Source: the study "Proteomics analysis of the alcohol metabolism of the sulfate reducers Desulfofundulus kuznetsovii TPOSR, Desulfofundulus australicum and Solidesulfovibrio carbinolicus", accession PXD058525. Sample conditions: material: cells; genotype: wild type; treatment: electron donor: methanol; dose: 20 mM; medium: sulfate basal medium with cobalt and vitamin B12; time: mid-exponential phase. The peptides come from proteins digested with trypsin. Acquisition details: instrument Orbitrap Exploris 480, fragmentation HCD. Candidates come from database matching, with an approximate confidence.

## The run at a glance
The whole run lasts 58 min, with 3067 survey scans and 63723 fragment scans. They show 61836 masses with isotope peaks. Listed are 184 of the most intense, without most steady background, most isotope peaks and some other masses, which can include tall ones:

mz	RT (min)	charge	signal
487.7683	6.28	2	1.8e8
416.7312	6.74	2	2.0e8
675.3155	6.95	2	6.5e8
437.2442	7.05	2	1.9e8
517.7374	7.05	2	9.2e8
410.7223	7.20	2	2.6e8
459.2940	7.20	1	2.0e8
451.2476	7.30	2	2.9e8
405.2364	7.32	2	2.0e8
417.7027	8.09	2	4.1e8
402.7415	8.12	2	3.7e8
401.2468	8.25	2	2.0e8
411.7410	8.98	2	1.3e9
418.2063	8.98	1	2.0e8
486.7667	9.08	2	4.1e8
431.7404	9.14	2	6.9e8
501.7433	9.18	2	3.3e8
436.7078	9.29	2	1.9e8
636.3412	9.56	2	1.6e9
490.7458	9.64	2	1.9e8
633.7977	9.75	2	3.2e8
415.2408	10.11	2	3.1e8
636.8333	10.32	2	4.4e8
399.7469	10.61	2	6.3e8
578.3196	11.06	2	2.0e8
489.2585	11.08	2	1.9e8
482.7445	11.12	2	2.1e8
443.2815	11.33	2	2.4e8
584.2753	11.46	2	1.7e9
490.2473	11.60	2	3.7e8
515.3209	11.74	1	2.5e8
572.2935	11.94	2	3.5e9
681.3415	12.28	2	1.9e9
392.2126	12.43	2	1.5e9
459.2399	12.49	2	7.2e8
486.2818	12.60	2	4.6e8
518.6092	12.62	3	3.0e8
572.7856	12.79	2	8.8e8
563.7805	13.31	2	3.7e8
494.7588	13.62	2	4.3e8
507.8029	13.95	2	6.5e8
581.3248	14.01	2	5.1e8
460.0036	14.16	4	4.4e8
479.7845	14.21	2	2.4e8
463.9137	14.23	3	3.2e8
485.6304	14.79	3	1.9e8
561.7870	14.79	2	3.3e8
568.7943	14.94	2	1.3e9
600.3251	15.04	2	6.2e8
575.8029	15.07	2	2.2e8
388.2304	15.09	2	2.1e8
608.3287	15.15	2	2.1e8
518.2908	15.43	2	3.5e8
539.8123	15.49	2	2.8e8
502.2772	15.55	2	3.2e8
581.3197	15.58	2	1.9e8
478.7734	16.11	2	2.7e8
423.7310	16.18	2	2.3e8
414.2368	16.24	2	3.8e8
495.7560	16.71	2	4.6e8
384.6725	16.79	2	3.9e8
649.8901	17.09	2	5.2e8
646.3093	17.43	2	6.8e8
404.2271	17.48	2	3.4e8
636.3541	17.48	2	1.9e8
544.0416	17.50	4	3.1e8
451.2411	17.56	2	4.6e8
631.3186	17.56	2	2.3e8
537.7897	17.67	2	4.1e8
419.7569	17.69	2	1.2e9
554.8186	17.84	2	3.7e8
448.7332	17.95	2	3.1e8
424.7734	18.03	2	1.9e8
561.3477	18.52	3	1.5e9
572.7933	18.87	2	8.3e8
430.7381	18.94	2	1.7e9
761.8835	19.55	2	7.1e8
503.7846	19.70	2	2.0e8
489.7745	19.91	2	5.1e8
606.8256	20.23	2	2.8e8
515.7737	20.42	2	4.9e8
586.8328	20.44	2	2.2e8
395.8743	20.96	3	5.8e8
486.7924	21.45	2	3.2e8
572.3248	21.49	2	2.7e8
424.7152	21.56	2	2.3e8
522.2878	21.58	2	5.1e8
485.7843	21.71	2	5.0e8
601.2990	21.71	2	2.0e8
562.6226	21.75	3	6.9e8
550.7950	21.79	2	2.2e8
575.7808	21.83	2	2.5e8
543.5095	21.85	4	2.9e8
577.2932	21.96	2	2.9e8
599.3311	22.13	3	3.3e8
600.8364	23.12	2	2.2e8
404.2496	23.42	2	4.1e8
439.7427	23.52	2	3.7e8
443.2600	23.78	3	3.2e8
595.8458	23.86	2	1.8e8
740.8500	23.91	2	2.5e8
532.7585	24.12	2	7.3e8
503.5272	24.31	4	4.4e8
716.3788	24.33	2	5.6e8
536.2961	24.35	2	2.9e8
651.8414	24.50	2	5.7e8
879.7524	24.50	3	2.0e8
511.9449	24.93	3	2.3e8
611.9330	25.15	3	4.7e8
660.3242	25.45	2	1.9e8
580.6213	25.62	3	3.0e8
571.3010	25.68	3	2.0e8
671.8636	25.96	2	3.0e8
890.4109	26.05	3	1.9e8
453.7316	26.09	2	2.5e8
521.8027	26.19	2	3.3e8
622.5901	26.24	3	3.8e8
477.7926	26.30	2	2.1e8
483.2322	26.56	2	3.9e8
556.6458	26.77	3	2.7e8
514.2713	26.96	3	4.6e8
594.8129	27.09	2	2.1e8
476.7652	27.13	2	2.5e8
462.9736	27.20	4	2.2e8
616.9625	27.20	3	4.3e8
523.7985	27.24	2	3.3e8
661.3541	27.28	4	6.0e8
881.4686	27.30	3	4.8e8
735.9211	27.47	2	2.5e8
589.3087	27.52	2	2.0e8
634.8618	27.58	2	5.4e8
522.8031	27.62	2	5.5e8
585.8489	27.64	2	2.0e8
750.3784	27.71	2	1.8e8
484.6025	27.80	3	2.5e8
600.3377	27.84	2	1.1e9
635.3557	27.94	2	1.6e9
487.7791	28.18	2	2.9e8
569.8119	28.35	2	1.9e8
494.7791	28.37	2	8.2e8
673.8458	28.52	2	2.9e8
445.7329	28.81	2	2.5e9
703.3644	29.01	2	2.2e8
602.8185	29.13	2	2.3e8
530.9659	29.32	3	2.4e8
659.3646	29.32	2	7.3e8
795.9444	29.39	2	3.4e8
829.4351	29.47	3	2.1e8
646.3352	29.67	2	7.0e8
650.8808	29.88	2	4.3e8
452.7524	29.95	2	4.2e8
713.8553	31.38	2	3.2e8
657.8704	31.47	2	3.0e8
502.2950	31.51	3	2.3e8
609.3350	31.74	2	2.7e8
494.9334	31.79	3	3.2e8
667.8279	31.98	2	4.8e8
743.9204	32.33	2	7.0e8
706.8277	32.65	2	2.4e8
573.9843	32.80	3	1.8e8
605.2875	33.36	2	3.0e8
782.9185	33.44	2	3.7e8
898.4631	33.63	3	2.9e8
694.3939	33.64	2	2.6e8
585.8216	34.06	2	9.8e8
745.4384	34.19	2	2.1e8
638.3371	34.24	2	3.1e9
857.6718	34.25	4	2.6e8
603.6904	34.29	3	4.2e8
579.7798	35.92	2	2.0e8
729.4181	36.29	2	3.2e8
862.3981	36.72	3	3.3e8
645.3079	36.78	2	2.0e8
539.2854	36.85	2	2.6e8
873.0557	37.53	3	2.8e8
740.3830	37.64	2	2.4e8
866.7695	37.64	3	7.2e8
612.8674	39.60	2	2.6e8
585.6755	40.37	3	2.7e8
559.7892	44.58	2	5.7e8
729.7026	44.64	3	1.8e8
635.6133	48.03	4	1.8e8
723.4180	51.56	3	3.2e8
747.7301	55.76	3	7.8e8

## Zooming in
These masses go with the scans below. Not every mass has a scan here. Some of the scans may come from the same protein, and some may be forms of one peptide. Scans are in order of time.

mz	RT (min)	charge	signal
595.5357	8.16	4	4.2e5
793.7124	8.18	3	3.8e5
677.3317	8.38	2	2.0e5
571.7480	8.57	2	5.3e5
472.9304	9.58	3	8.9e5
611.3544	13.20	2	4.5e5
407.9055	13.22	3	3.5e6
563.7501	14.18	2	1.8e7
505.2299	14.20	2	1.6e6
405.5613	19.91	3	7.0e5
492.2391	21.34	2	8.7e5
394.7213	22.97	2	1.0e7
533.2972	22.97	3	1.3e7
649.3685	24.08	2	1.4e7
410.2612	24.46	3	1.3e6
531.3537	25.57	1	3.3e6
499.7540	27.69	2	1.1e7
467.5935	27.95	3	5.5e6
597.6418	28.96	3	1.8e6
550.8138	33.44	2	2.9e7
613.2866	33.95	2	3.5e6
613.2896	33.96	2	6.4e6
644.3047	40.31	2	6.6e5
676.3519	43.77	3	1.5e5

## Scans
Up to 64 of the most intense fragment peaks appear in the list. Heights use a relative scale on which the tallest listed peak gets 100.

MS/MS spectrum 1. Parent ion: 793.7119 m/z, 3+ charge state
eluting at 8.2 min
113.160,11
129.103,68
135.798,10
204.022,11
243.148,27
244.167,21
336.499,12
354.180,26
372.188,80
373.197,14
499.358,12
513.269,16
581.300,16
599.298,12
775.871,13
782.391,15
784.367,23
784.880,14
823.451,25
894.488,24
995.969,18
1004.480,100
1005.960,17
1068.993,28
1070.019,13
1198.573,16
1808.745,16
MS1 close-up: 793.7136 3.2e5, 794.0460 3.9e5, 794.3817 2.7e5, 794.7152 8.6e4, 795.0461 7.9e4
Peak labels: 244.167 [y2], 581.300 [y5], 823.451 [y8], 894.488 [y9], 513.269 [y10++], 599.298 [y12++], 784.367 [y16++], 1004.480 [y21++], 1068.993 [y22++], 243.148 [b3], 372.188 [b4], 129.103 [y1-H2O], 775.871 [y16-NH3++], 995.969 [y21-NH3++], 354.180 [b4-H2O]
Candidate peptides: {"GGKEPTGGQGQNAGDMAGGKHEAPK": 0.90}
Source protein: Chemotaxis protein MotB (C3Y92_02815, A0A4P6HI85, Solidesulfovibrio carbinolicus)

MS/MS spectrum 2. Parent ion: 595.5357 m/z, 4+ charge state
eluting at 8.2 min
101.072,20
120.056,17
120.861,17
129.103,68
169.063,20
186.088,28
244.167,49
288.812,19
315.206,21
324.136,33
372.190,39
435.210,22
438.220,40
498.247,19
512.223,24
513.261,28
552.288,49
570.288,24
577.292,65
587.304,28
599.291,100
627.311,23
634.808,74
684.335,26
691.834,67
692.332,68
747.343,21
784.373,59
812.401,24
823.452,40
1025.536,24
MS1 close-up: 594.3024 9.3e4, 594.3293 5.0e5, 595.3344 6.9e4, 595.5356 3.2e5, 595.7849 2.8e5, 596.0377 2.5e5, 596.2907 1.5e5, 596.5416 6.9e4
Same neutral mass as scan 1, in a different charge state and at about the same time. Shared peaks include that scan's b4, y2, y8, y10++, y12++ and y16++.
Peak labels: 244.167 [y2], 315.206 [y3], 823.452 [y8], 1025.536 [y10], 513.261 [y10++], 599.291 [y12++], 634.808 [y13++], 691.834 [y14++], 784.373 [y16++], 372.190 [b4], 570.288 [b6], 627.311 [b7], 684.335 [b8], 812.401 [b9], 435.210 [b10++], 129.103 [y1-H2O], 747.343 [y15-NH3++], 552.288 [b6-H2O], 186.088 [int(GQ)], 101.072 [imm(Q)], 692.332 [y14++ 13C]
Candidate peptides: {"GGKEPTGGQGQNAGDMAGGKHEAPK": 0.99}
Source protein: Chemotaxis protein MotB (C3Y92_02815, A0A4P6HI85, Solidesulfovibrio carbinolicus)

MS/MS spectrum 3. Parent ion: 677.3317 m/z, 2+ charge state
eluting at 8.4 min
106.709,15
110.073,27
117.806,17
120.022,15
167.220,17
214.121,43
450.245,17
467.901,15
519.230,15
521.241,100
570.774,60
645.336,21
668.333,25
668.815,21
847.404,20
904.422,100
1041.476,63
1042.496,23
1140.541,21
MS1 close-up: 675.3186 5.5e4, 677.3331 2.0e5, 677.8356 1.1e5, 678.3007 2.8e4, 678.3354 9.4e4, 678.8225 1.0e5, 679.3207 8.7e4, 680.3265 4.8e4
Peak labels: 645.336 [y7], 847.404 [y9], 904.422 [y10], 1041.476 [y11], 521.241 [y11++], 1140.541 [y12], 570.774 [y12++], 214.121 [b2], 450.245 [b4], 668.333 [precursor-H2O++], 668.815 [precursor-NH3++], 110.073 [imm(H)]
Candidate peptides: {"NVVHGSDSPASAGR": 0.90}
Source protein: Nucleoside diphosphate kinase (ndk, A0A1M6DXY8, Desulfofundulus thermosubterraneus)

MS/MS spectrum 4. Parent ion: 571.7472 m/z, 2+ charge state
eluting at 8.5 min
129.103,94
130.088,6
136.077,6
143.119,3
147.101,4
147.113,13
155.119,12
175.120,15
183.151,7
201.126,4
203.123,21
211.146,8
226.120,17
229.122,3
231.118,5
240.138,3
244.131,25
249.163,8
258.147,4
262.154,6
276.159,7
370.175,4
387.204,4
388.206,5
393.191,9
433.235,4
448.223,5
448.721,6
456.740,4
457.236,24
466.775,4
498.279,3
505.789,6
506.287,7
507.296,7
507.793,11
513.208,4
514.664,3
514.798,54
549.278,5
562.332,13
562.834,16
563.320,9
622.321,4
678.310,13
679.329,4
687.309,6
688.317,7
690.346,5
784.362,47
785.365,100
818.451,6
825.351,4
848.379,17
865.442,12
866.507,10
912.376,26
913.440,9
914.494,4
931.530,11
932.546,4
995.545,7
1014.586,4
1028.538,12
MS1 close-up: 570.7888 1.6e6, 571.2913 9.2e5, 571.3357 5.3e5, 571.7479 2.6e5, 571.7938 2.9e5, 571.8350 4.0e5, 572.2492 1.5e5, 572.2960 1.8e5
Peak labels: 175.120 [y1], 262.154 [y2], 448.223 [y4], 549.278 [y5], 678.310 [y6], 825.351 [y7], 912.376 [y8], 231.118 [b2], 848.379 [y8-CH4SO], 513.208 [y9-H2O++], 203.123 [a2]
Candidate peptides: {"VMSM[Oxidation]ETGESR": 0.90}
Source protein: Uncharacterized protein (C3Y92_04395, A0A4V0YQJ5, Solidesulfovibrio carbinolicus)

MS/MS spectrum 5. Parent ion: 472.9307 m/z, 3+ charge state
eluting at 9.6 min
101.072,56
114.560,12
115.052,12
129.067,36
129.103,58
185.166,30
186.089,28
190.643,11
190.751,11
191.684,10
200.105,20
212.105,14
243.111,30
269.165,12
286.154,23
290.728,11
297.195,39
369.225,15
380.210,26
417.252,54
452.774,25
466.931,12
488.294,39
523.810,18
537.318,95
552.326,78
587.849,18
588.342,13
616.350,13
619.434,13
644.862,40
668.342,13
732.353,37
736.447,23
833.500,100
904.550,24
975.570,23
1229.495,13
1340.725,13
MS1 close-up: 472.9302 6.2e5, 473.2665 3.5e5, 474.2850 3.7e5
Peak labels: 369.225 [y3], 537.318 [y5], 269.165 [y5++], 736.447 [y7], 833.500 [y8], 417.252 [y8++], 904.550 [y9], 452.774 [y9++], 975.570 [y10], 488.294 [y10++], 523.810 [y11++], 552.326 [y12++], 587.849 [y13++], 616.350 [y14++], 644.862 [y15++], 129.067 [b2], 186.089 [b3], 243.111 [b4], 101.072 [a2], 466.931 [precursor-H2O+++], 115.052 [int(GG)], 200.105 [int(AGA)], 297.195 [int(PAK)]
Candidate peptides: {"GAGGAGAAAPAKPAPPR": 0.99}
Source protein: Chemotaxis protein MotB (C3Y92_02815, A0A4P6HI85, Solidesulfovibrio carbinolicus)

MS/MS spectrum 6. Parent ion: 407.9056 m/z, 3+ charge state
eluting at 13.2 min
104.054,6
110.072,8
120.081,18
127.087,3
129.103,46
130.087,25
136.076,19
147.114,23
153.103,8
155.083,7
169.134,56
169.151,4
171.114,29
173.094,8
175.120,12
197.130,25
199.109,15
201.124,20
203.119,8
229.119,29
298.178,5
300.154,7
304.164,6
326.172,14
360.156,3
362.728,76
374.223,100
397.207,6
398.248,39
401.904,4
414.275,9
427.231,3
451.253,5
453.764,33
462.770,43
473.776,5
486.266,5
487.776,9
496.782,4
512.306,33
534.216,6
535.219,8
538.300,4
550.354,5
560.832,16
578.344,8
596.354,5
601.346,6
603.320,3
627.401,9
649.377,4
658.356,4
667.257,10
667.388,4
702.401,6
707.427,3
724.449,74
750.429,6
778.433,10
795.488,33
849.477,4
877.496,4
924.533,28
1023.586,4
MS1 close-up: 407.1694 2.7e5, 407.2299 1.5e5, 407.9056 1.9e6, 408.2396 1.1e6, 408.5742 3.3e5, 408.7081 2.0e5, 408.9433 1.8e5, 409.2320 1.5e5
Peak labels: 147.114 [y1], 414.275 [y4], 627.401 [y6], 724.449 [y7], 362.728 [y7++], 795.488 [y8], 398.248 [y8++], 924.533 [y9], 462.770 [y9++], 1023.586 [y10], 512.306 [y10++], 560.832 [y11++], 374.223 [y11+++], 199.109 [b2], 298.178 [b3], 538.300 [b11++], 129.103 [y1-H2O], 130.087 [y1-NH3], 707.427 [y7-NH3], 453.764 [y9-H2O++], 171.114 [a2], 401.904 [precursor-H2O+++], 127.087 [int(PG-CO)], 155.083 [int(PG)], 169.134 [int(PV-CO)], 197.130 [int(PV)], 201.124 [int(VE-CO)], 229.119 [int(VE)], 326.172 [int(PVE)], 578.344 [int(PGRPGL)]
Candidate peptides: {"TPVEAPGRPGLK": 0.99}
Source protein: Adenylate cyclase (C3Y92_11435, A0A4P6HRA0, Solidesulfovibrio carbinolicus)

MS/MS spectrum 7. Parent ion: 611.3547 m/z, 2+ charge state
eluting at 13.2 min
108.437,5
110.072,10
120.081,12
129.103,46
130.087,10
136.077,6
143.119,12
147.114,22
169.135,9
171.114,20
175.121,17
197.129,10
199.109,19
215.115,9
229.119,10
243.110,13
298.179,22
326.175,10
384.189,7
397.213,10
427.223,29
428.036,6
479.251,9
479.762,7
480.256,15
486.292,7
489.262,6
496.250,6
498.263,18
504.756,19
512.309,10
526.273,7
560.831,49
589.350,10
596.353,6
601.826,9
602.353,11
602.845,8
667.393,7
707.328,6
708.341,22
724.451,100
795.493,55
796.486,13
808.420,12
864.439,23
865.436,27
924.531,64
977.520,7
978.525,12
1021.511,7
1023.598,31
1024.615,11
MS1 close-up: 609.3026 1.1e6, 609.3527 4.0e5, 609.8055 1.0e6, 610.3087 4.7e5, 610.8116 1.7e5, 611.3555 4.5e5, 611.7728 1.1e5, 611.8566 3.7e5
The same neutral mass as scan 6, in a different charge state and at about the same time. Recurring here: that scan's b3, y1, y7, y8, y9, y10, y10++ and y11++.
Peak labels: 147.114 [y1], 724.451 [y7], 795.493 [y8], 924.531 [y9], 1023.598 [y10], 512.309 [y10++], 560.831 [y11++], 199.109 [b2], 298.179 [b3], 427.223 [b4], 498.263 [b5], 129.103 [y1-H2O], 130.087 [y1-NH3], 480.256 [b5-H2O], 171.114 [a2], 602.353 [precursor-H2O++], 602.845 [precursor-NH3++], 169.135 [int(PV-CO)], 197.129 [int(PV)], 229.119 [int(VE)], 326.175 [int(PVE)], 397.213 [int(PVEA)]
Candidate peptides: {"TPVEAPGRPGLK": 0.99}
Source protein: Adenylate cyclase (C3Y92_11435, A0A4P6HRA0, Solidesulfovibrio carbinolicus)

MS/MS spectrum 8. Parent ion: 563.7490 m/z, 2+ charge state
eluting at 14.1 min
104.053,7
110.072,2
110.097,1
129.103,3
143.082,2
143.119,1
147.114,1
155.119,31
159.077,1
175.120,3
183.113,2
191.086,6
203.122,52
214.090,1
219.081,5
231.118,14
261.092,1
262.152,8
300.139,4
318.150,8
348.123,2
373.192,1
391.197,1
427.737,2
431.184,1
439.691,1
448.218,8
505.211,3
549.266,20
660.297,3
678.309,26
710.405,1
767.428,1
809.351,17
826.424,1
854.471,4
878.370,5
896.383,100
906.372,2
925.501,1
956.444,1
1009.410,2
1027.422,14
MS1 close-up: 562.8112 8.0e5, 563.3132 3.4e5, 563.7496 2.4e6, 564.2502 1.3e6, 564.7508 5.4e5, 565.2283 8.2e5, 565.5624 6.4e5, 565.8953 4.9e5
Compared with scan 4, this peptide measures about 16.00 Da lighter. Recurring here: that scan's b2, y1, y2, y4, y5 and y6. Shifted by that mass: scan 4's y7 to 809.351, y8 to 896.383.
Peak labels: 175.120 [y1], 262.152 [y2], 391.197 [y3], 448.218 [y4], 549.266 [y5], 678.309 [y6], 809.351 [y7], 896.383 [y8], 1027.422 [y9], 231.118 [b2], 318.150 [b3], 660.297 [y6-H2O], 878.370 [y8-H2O], 439.691 [y8-H2O++], 1009.410 [y9-H2O], 505.211 [y9-H2O++], 300.139 [b3-H2O], 431.184 [b4-H2O], 203.122 [a2], 159.077 [int(TG)], 191.086 [int(MS-CO)], 219.081 [int(MS)], 261.092 [int(ME)], 348.123 [int(SME)], 104.053 [imm(M)]
Candidate peptides: {"VMSMETGESR": 0.99}
Source protein: Uncharacterized protein (C3Y92_04395, A0A4V0YQJ5, Solidesulfovibrio carbinolicus)

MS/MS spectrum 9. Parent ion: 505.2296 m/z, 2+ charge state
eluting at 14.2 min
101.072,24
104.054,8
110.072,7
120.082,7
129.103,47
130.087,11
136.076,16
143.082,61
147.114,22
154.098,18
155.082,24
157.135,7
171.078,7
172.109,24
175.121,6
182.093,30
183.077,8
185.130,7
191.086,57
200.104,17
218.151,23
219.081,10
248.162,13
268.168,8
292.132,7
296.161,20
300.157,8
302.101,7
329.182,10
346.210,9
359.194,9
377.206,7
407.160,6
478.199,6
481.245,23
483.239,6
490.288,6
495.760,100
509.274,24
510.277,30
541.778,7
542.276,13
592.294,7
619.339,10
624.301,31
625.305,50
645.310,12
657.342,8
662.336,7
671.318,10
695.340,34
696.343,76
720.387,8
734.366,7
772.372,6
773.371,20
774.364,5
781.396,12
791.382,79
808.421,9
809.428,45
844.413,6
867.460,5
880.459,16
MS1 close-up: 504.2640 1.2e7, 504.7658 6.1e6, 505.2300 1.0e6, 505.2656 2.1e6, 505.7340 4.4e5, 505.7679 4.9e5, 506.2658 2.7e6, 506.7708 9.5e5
Peak labels: 147.114 [y1], 248.162 [y2], 377.206 [y3], 490.288 [y4], 619.339 [y5], 734.366 [y6], 791.382 [y7], 219.081 [b2], 129.103 [y1-H2O], 130.087 [y1-NH3], 359.194 [y3-H2O], 773.371 [y7-H2O], 774.364 [y7-NH3], 191.086 [a2], 302.101 [int(GDE)], 104.054 [imm(M)]
Candidate peptides: {"SMGDEIETK": 0.99}
Source protein: Adenylate cyclase (C3Y92_11435, A0A4P6HRA0, Solidesulfovibrio carbinolicus)
Looks chimeric with: QALADYQAK, 2+, precursor 504.26. Ions: 200.104 [b2], 218.151 [y2], 346.210 [y3], 509.274 [y4], 624.301 [y5], 695.340 [y6], 808.421 [y7]

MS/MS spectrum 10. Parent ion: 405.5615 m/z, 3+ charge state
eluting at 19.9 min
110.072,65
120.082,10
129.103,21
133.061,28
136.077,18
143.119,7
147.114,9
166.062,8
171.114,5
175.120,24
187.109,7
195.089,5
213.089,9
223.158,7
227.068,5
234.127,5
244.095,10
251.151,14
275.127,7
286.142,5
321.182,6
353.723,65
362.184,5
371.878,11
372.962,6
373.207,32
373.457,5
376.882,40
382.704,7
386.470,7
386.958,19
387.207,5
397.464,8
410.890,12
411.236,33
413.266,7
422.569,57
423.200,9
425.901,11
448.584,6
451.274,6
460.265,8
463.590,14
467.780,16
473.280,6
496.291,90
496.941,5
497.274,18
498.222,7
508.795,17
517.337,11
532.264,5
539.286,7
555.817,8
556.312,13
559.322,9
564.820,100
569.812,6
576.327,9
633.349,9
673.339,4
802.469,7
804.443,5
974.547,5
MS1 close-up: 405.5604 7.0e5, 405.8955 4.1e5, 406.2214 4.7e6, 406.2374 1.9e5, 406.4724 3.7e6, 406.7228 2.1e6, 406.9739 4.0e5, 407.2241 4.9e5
Peak labels: 147.114 [y1], 517.337 [y4], 802.469 [y7], 451.274 [y8++], 371.878 [y10+++], 129.103 [y1-H2O], 171.114 [a2], 286.142 [a3]
Candidate peptides: {"TPDVGEVLEKK": 0.55, "something unlisted": 0.45}
Source protein: Chemotaxis protein MotB (C3Y92_02815, A0A4P6HI85, Solidesulfovibrio carbinolicus), if the peptide is right

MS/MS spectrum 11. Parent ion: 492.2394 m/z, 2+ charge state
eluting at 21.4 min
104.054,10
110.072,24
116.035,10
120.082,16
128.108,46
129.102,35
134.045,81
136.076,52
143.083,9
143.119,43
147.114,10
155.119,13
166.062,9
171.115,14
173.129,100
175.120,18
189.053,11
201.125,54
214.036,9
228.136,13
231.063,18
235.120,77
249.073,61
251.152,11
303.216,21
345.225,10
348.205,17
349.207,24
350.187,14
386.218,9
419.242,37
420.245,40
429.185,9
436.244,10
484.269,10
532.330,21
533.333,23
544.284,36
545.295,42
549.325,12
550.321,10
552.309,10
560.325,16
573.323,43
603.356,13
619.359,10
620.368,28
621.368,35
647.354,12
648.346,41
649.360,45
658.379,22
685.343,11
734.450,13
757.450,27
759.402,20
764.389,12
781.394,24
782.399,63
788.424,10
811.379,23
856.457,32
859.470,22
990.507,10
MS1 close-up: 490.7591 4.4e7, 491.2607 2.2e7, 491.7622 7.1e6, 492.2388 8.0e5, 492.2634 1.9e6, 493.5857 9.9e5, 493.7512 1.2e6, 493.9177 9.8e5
Peak labels: 175.120 [y1], 345.225 [y3], 811.379 [y7], 104.054 [imm(M)], 136.076 [imm(Y)]
Candidate peptides: {"ATYGMDIGR": 0.90}
Source protein: Nucleoside diphosphate kinase (ndk, A0A1M6DXY8, Desulfofundulus thermosubterraneus)

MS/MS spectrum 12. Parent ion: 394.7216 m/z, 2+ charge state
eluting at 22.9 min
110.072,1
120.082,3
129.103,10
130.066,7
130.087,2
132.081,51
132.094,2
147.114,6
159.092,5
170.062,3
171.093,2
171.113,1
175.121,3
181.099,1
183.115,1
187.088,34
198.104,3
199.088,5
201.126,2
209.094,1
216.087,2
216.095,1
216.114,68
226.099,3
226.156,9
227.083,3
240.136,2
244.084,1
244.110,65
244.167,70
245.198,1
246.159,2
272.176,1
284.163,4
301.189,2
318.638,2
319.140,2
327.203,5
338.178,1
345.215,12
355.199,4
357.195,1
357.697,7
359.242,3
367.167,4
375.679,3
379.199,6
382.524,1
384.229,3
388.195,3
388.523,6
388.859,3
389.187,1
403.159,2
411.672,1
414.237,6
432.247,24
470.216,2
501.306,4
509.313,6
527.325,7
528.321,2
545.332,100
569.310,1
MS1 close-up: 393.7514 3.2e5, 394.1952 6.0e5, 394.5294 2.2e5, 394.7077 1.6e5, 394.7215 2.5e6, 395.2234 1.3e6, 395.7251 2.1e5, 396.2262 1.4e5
Peak labels: 147.114 [y1], 244.167 [y2], 345.215 [y3], 432.247 [y4], 545.332 [y5], 244.110 [b2], 357.195 [b3], 129.103 [y1-H2O], 130.087 [y1-NH3], 226.156 [y2-H2O], 327.203 [y3-H2O], 414.237 [y4-H2O], 527.325 [y5-H2O], 357.697 [y6-NH3++], 226.099 [b2-H2O], 216.114 [a2], 183.115 [int(LS-H2O)], 201.126 [int(LS)], 159.092 [imm(W)]
Candidate peptides: {"GWLSTPK": 0.99}
Source protein: Uncharacterized protein (C3Y92_04395, A0A4V0YQJ5, Solidesulfovibrio carbinolicus)

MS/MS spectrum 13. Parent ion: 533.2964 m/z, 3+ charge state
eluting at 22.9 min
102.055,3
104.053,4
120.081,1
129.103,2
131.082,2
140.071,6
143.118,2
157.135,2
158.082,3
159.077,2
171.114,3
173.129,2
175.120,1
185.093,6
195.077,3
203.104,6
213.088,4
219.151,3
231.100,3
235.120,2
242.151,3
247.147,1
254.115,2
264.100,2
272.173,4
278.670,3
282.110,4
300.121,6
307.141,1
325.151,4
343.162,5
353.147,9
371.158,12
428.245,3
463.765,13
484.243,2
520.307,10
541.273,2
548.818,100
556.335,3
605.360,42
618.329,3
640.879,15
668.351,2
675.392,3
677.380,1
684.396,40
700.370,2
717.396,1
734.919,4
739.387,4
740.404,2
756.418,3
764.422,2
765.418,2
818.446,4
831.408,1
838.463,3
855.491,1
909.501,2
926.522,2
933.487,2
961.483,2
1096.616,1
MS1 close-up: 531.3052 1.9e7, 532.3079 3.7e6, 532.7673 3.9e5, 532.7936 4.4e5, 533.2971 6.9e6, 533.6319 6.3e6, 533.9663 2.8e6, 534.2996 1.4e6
Peak labels: 175.120 [y1], 272.173 [y2], 556.335 [y4], 278.670 [y4++], 756.418 [y6], 855.491 [y7], 428.245 [y7++], 926.522 [y8], 463.765 [y8++], 520.307 [y9++], 548.818 [y10++], 605.360 [y11++], 640.879 [y12++], 684.396 [y13++], 734.919 [y14++], 231.100 [b2], 668.351 [y5-NH3], 739.387 [y6-NH3], 838.463 [y7-NH3], 909.501 [y8-NH3], 675.392 [y13-H2O++], 213.088 [b2-H2O], 300.121 [b3-H2O], 371.158 [b4-H2O], 484.243 [b5-H2O], 102.055 [a1], 203.104 [a2], 131.082 [int(SA-CO)], 143.118 [int(LG-CO)], 159.077 [int(SA)], 171.114 [int(LG)], 242.151 [int(ALG)]
Candidate peptides: {"ETSALGLAVAEQRPR": 0.99}
Source protein: Uncharacterized protein (C3Y92_04395, A0A4V0YQJ5, Solidesulfovibrio carbinolicus)

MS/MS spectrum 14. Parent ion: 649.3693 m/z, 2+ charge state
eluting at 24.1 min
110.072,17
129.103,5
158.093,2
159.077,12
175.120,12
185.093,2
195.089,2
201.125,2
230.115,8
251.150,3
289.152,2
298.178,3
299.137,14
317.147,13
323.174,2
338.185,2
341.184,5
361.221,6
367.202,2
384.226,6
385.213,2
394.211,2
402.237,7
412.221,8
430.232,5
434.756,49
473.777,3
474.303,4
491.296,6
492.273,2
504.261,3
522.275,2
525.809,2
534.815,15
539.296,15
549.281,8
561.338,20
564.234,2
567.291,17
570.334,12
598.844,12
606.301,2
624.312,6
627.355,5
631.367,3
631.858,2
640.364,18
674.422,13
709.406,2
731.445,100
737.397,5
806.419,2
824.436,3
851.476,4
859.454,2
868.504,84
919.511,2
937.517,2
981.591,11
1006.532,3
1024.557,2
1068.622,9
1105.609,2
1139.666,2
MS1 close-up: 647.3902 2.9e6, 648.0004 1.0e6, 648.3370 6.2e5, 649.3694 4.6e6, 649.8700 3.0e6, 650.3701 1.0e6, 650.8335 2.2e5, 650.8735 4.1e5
Peak labels: 175.120 [y1], 361.221 [y3], 474.303 [y4], 561.338 [y5], 674.422 [y6], 731.445 [y7], 868.504 [y8], 434.756 [y8++], 981.591 [y9], 491.296 [y9++], 1068.622 [y10], 534.815 [y10++], 1139.666 [y11], 570.334 [y11++], 598.844 [y12++], 159.077 [b2], 230.115 [b3], 317.147 [b4], 430.232 [b5], 567.291 [b6], 624.312 [b7], 737.397 [b8], 824.436 [b9], 937.517 [b10], 158.093 [y1-NH3], 851.476 [y8-NH3], 525.809 [y10-H2O++], 299.137 [b4-H2O], 412.221 [b5-H2O], 549.281 [b6-H2O], 606.301 [b7-H2O], 806.419 [b9-H2O], 919.511 [b10-H2O], 1006.532 [b11-H2O], 1105.609 [b12-H2O], 289.152 [a4], 402.237 [a5], 539.296 [a6], 709.406 [a8], 640.364 [precursor-H2O++], 195.089 [int(HG)], 201.125 [int(SL)], 251.150 [int(LH)], 338.185 [int(SLH)], 110.072 [imm(H)]
Candidate peptides: {"TGASLHGLSLSVR": 0.99}
Source protein: Uncharacterized protein (C3Y92_04395, A0A4V0YQJ5, Solidesulfovibrio carbinolicus)

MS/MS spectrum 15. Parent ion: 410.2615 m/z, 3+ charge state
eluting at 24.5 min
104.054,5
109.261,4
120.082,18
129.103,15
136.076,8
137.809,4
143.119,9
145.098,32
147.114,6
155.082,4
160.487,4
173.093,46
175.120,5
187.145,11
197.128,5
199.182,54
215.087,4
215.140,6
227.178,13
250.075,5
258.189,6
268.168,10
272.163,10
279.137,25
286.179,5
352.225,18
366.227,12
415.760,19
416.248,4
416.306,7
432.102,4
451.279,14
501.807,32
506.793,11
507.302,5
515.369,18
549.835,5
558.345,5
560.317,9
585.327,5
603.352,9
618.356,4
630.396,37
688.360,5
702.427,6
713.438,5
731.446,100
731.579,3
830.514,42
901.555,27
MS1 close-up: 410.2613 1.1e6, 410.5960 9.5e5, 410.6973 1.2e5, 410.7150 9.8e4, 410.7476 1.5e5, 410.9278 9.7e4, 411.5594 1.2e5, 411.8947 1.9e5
Peak labels: 147.114 [y1], 416.306 [y3], 515.369 [y4], 258.189 [y4++], 630.396 [y5], 731.446 [y6], 366.227 [y6++], 830.514 [y7], 415.760 [y7++], 901.555 [y8], 451.279 [y8++], 501.807 [y9++], 558.345 [y10++], 227.178 [b2], 129.103 [y1-H2O], 713.438 [y6-H2O], 549.835 [y10-NH3++], 199.182 [a2], 145.098 [int(TA-CO)], 155.082 [int(TA-H2O)], 173.093 [int(TA)], 187.145 [int(LT-CO)], 197.128 [int(LT-H2O)], 215.140 [int(LT)], 268.168 [int(LTA-H2O)], 272.163 [int(TAV)], 286.179 [int(LTA)]
Candidate peptides: {"ILTAVTDVIRK": 0.99}
Source protein: Chemotaxis protein MotB (C3Y92_02815, A0A4P6HI85, Solidesulfovibrio carbinolicus)

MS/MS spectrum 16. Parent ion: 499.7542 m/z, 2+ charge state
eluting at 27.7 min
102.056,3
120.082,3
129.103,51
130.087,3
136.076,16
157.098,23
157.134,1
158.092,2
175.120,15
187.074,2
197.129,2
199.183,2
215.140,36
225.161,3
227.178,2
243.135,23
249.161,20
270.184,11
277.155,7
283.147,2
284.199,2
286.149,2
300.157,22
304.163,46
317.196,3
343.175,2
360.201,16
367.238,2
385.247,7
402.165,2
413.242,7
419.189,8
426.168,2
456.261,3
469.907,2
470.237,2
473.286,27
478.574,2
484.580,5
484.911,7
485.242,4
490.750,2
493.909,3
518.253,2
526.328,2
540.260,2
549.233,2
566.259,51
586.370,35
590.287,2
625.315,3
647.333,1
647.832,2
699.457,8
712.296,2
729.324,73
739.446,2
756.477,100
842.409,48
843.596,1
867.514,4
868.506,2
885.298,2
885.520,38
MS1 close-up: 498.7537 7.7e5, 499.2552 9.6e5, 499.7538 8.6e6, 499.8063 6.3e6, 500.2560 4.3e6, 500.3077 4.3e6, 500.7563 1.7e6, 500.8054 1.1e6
Peak labels: 175.120 [y1], 304.163 [y2], 419.189 [y3], 566.259 [y4], 729.324 [y5], 842.409 [y6], 157.098 [b2], 270.184 [b3], 158.092 [y1-NH3], 286.149 [y2-H2O], 402.165 [y3-NH3], 549.233 [y4-NH3], 712.296 [y5-NH3], 129.103 [a2], 490.750 [precursor-H2O++], 249.161 [int(LY-CO)], 277.155 [int(LY)], 426.168 [int(YFD)], 102.056 [imm(E)], 120.082 [imm(F)], 136.076 [imm(Y)]
Candidate peptides: {"GVLYFDER": 0.99}
Source protein: Uncharacterized protein (C3Y92_04395, A0A4V0YQJ5, Solidesulfovibrio carbinolicus)
Looks chimeric with: IEGLLLGQR, 2+, precursor 499.81. Ions: 243.135 [b2], 300.157 [b3], 360.201 [y3], 413.242 [b4], 473.286 [y4], 526.328 [b5], 586.370 [y5], 699.457 [y6], 756.477 [y7], 885.520 [y8]

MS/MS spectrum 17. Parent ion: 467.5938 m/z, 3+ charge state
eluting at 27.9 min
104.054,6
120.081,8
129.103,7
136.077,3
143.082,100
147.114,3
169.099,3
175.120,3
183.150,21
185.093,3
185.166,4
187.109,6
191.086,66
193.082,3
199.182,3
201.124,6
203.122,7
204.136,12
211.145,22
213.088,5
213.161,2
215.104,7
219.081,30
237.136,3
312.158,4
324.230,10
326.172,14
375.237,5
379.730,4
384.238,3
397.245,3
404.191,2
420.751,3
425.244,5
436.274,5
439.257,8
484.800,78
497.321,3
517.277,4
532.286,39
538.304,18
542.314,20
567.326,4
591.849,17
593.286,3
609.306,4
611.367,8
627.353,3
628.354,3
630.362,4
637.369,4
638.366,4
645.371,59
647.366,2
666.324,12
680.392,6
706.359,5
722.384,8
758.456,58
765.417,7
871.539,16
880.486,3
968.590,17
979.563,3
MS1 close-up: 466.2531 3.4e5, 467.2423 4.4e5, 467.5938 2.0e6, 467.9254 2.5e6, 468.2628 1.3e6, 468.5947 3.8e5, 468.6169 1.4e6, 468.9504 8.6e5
Peak labels: 147.114 [y1], 204.136 [y2], 532.286 [y5], 645.371 [y6], 758.456 [y7], 379.730 [y7++], 871.539 [y8], 436.274 [y8++], 968.590 [y9], 484.800 [y9++], 542.314 [y10++], 591.849 [y11++], 219.081 [b2], 129.103 [y1-H2O], 187.109 [y2-NH3], 191.086 [a2], 183.150 [int(PL-CO)], 185.093 [int(DP-CO)], 211.145 [int(PL)], 213.088 [int(DP)], 215.104 [int(VD)], 312.158 [int(VDP)], 324.230 [int(PLL)], 326.172 [int(DPL)], 425.244 [int(VDPL)], 439.257 [int(DPLL)], 104.054 [imm(M)]
Candidate peptides: {"SMVDPLLIGRDGK": 0.99}
Source protein: Uncharacterized protein (C3Y92_04395, A0A4V0YQJ5, Solidesulfovibrio carbinolicus)

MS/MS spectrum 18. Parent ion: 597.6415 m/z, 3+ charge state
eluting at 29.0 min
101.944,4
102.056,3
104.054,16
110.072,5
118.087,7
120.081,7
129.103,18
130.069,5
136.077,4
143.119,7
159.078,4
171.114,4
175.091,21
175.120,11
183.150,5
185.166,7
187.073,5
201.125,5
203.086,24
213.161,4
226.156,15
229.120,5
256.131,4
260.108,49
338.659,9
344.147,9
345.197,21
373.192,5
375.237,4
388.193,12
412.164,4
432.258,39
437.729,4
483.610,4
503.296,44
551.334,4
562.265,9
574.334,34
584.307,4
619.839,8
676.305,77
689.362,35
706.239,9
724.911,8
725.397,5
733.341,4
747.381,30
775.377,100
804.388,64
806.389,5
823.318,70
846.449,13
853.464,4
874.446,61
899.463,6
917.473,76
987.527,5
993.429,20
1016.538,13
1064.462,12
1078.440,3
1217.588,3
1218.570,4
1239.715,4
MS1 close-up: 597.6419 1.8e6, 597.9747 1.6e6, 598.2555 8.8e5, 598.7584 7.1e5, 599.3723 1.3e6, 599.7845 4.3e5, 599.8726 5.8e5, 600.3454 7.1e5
Peak labels: 175.120 [y1], 375.237 [y3], 432.258 [y4], 503.296 [y5], 574.334 [y6], 689.362 [y7], 804.388 [y8], 917.473 [y9], 1016.538 [y10], 562.265 [b4], 676.305 [b5], 338.659 [b5++], 775.377 [b6], 388.193 [b6++], 874.446 [b7], 437.729 [b7++], 987.527 [b8], 1217.588 [b10], 899.463 [y9-H2O], 747.381 [a6], 846.449 [a7], 159.078 [int(DA-CO)], 185.166 [int(VL-CO)], 187.073 [int(DA)], 201.125 [int(SL)], 213.161 [int(VL)], 229.120 [int(LD)], 344.147 [int(LDD)], 102.056 [imm(E)], 120.081 [imm(F)]
Candidate peptides: {"RFEENVVLDDAAGSLR": 0.99}
Source protein: Adenylate cyclase (C3Y92_11435, A0A4P6HRA0, Solidesulfovibrio carbinolicus)

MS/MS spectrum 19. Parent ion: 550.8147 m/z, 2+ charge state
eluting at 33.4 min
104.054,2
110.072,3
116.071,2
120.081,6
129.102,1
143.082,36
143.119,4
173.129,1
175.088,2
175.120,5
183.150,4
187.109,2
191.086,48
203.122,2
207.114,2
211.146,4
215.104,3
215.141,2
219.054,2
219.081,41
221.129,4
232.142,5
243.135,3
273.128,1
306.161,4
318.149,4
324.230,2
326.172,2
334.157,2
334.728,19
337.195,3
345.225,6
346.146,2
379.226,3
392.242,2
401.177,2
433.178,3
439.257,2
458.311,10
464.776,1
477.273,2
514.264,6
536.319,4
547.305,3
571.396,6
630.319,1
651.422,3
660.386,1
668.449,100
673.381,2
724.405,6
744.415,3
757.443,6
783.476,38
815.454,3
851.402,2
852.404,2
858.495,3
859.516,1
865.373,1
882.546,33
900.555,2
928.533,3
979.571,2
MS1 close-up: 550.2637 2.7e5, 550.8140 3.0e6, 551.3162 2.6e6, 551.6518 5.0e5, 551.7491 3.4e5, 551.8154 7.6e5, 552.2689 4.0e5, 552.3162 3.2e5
Against scan 17, this peptide measures about 300.14 Da lighter. Recurring here: that scan's b2. Shifted by that mass: scan 17's y5 to 232.142 (y2 here), y6 to 345.225 (y3 here), y7 to 458.311 (y4 here), y8 to 571.396 (y5 here), y9 to 668.449 (y6 here).
Peak labels: 175.120 [y1], 232.142 [y2], 345.225 [y3], 458.311 [y4], 571.396 [y5], 668.449 [y6], 334.728 [y6++], 783.476 [y7], 392.242 [y7++], 882.546 [y8], 219.081 [b2], 318.149 [b3], 433.178 [b4], 651.422 [y6-NH3], 191.086 [a2], 183.150 [int(PL-CO)], 187.109 [int(VD-CO)], 211.146 [int(PL)], 215.104 [int(VD)], 324.230 [int(PLL)], 326.172 [int(DPL)], 346.146 [int(MVD)], 439.257 [int(DPLL)], 104.054 [imm(M)]
Candidate peptides: {"SMVDPLLIGR": 0.99}
Source protein: Uncharacterized protein (C3Y92_04395, A0A4V0YQJ5, Solidesulfovibrio carbinolicus)
Looks chimeric with: REDIPILAAHFLTR, 3+, precursor 551.32. Ions: 401.177 [b3], 514.264 [b4], 536.319 [y4], 673.381 [y5], 724.405 [b6], 744.415 [y6], 815.454 [y7]

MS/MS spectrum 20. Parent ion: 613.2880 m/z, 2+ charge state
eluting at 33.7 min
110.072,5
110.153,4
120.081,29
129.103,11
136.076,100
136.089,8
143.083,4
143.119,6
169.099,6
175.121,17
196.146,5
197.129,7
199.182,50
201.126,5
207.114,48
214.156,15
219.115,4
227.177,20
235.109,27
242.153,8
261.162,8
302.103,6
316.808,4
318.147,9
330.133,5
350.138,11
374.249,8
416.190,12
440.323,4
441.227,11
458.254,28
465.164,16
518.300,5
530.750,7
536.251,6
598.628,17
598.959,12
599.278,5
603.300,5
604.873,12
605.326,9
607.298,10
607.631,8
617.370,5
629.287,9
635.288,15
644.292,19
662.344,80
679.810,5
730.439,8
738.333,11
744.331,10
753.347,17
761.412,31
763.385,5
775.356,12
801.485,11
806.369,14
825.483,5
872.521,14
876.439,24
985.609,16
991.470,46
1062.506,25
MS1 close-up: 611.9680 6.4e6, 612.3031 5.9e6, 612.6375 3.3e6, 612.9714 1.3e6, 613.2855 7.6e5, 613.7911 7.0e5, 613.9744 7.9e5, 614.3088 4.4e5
Peak labels: 175.121 [y1], 458.254 [y3], 605.326 [y4], 662.344 [y5], 761.412 [y6], 876.439 [y7], 991.470 [y8], 1062.506 [y9], 235.109 [b2], 350.138 [b3], 465.164 [b4], 441.227 [y3-NH3], 207.114 [a2], 302.103 [int(ADD)], 330.133 [int(DDV)], 120.081 [imm(F)], 136.076 [imm(Y)]
Candidate peptides: {"YADDVGFPWR": 0.99}
Source protein: Uncharacterized protein (C3Y92_04395, A0A4V0YQJ5, Solidesulfovibrio carbinolicus)

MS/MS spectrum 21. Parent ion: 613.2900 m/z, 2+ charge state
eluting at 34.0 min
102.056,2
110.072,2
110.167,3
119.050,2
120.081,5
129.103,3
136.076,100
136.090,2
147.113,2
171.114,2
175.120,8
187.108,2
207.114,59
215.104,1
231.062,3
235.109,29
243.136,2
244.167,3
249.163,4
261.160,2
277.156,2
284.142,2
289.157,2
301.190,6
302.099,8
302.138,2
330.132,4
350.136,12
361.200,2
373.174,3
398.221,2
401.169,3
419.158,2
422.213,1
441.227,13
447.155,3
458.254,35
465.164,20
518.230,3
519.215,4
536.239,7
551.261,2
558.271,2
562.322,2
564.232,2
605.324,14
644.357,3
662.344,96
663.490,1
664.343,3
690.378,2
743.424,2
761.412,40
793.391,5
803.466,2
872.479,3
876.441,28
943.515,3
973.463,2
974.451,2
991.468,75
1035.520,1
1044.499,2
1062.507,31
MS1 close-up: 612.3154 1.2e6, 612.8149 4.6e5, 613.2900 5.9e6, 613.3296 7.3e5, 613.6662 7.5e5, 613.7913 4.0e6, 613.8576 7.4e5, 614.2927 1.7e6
The same precursor as scan 20 and at about the same time. Recurring here: scan 20's y1, y3, y4, y5, y6, y7, y8 and y9.
Peak labels: 175.120 [y1], 361.200 [y2], 458.254 [y3], 605.324 [y4], 662.344 [y5], 761.412 [y6], 876.441 [y7], 991.468 [y8], 1062.507 [y9], 235.109 [b2], 350.136 [b3], 465.164 [b4], 564.232 [b5], 441.227 [y3-NH3], 973.463 [y8-H2O], 1044.499 [y9-H2O], 447.155 [b4-H2O], 207.114 [a2], 536.239 [a5], 187.108 [int(DV-CO)], 215.104 [int(DV)], 231.062 [int(DD)], 284.142 [int(PW)], 302.099 [int(ADD)], 330.132 [int(DDV)], 401.169 [int(ADDV)], 120.081 [imm(F)], 136.076 [imm(Y)]
Candidate peptides: {"YADDVGFPWR": 0.99}
Source protein: Uncharacterized protein (C3Y92_04395, A0A4V0YQJ5, Solidesulfovibrio carbinolicus)

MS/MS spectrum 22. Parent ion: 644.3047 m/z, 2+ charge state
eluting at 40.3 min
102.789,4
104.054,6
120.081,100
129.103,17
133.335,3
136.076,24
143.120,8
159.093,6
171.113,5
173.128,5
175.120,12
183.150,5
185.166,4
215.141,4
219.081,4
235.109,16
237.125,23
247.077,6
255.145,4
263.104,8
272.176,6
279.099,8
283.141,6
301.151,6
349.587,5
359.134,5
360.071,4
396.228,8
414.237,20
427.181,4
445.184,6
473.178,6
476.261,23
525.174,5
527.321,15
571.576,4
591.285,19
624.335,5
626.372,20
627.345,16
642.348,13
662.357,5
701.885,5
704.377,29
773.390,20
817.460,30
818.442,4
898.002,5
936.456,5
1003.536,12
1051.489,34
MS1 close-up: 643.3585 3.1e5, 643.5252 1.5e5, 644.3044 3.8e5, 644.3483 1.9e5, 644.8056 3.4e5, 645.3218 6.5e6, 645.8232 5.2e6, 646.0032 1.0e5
Peak labels: 237.125 [y2], 301.151 [b3], 414.237 [b4], 527.321 [b5], 642.348 [b6], 773.390 [b7], 936.456 [b8], 1051.489 [b9], 283.141 [b3-H2O], 396.228 [b4-H2O], 624.335 [b6-H2O], 219.081 [int(DM-CO)], 235.109 [int(DF-CO)], 247.077 [int(DM)], 263.104 [int(DF)], 279.099 [int(YD)], 104.054 [imm(M)], 120.081 [imm(F)], 136.076 [imm(Y)]
Candidate peptides: {"DGKLLDMYDFA": 0.99}
Source protein: Uncharacterized protein (C3Y92_04395, A0A4V0YQJ5, Solidesulfovibrio carbinolicus)

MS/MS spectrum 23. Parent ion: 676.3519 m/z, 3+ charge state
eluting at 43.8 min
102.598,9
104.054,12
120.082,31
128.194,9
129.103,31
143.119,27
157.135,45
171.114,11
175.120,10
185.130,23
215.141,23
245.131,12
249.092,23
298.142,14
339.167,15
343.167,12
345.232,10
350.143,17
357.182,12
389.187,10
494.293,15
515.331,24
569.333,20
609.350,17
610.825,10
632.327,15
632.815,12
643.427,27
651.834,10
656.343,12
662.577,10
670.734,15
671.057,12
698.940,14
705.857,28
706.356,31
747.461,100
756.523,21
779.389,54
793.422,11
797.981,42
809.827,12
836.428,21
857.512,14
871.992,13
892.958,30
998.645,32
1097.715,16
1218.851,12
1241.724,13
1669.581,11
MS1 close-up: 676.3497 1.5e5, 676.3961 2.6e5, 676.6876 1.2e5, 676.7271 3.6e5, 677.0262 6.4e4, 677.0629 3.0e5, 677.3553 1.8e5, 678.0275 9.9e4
Peak labels: 175.120 [y1], 494.293 [y3], 632.327 [y10++], 705.857 [y11++], 779.389 [y12++], 892.958 [y14++], 357.182 [b3], 339.167 [b3-H2O], 215.141 [a2], 120.082 [imm(F)], 706.356 [y11++ 13C]
Candidate peptides: {"EINLFFSPEELVDYRR": 0.90}
Source protein: Nucleoside diphosphate kinase (ndk, A0A1M6DXY8, Desulfofundulus thermosubterraneus)
Looks chimeric with: ALTM[Oxidation]TPAEVVEIIKVAGLR, 3+, precursor 676.39. Ions: 185.130 [b2], 515.331 [y5], 643.427 [y6], 998.645 [y9], 1097.715 [y10]

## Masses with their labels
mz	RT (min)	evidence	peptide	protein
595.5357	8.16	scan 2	GGKEPTGGQGQNAGDMAGGKHEAPK	Chemotaxis protein MotB (A0A4P6HI85)
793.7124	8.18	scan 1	GGKEPTGGQGQNAGDMAGGKHEAPK	Chemotaxis protein MotB (A0A4P6HI85)
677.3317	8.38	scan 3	NVVHGSDSPASAGR	ndk
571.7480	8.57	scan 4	VMSM[Oxidation]ETGESR	Uncharacterized protein (A0A4V0YQJ5)
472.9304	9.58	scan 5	GAGGAGAAAPAKPAPPR	Chemotaxis protein MotB (A0A4P6HI85)
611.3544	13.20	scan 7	TPVEAPGRPGLK	Adenylate cyclase (A0A4P6HRA0)
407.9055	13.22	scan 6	TPVEAPGRPGLK	Adenylate cyclase (A0A4P6HRA0)
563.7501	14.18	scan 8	VMSMETGESR	Uncharacterized protein (A0A4V0YQJ5)
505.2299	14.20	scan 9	SMGDEIETK	Adenylate cyclase (A0A4P6HRA0)
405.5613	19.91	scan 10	TPDVGEVLEKK (uncertain)	Chemotaxis protein MotB (A0A4P6HI85), if the peptide is right
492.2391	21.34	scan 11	ATYGMDIGR	ndk
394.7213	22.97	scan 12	GWLSTPK	Uncharacterized protein (A0A4V0YQJ5)
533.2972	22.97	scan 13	ETSALGLAVAEQRPR	Uncharacterized protein (A0A4V0YQJ5)
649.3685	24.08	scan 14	TGASLHGLSLSVR	Uncharacterized protein (A0A4V0YQJ5)
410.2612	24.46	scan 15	ILTAVTDVIRK	Chemotaxis protein MotB (A0A4P6HI85)
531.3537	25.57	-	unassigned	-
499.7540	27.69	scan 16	GVLYFDER	Uncharacterized protein (A0A4V0YQJ5)
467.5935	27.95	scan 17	SMVDPLLIGRDGK	Uncharacterized protein (A0A4V0YQJ5)
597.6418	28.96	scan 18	RFEENVVLDDAAGSLR	Adenylate cyclase (A0A4P6HRA0)
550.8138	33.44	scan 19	SMVDPLLIGR	Uncharacterized protein (A0A4V0YQJ5)
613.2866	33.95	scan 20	YADDVGFPWR	Uncharacterized protein (A0A4V0YQJ5)
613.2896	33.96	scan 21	YADDVGFPWR	Uncharacterized protein (A0A4V0YQJ5)
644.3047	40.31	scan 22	DGKLLDMYDFA	Uncharacterized protein (A0A4V0YQJ5)
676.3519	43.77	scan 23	EINLFFSPEELVDYRR	ndk

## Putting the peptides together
- Scans 1, 2, 5 and 15: 3 peptides of Chemotaxis protein MotB (C3Y92_02815, A0A4P6HI85, Solidesulfovibrio carbinolicus). These scans cover residues 105-129, 206-216 and 302-318 of its 342 residues. Scan 10 may belong here too.
- Scans 3, 11 and 23: 3 peptides of Nucleoside diphosphate kinase (ndk, A0A1M6DXY8, Desulfofundulus thermosubterraneus). These scans cover residues 103-141 of its 149 residues.
- Scans 4, 8, 12, 13, 14, 16, 17, 19, 20, 21 and 22: 9 peptides of Uncharacterized protein (C3Y92_04395, A0A4V0YQJ5, Solidesulfovibrio carbinolicus). These scans cover residues 47-54, 59-75, 80-92, 99-113, 180-189 and 192-212 of its 212 residues.
- Scans 6, 7, 9 and 18: 3 peptides of Adenylate cyclase (C3Y92_11435, A0A4P6HRA0, Solidesulfovibrio carbinolicus). These scans cover residues 2-10, 34-49 and 69-80 of its 200 residues.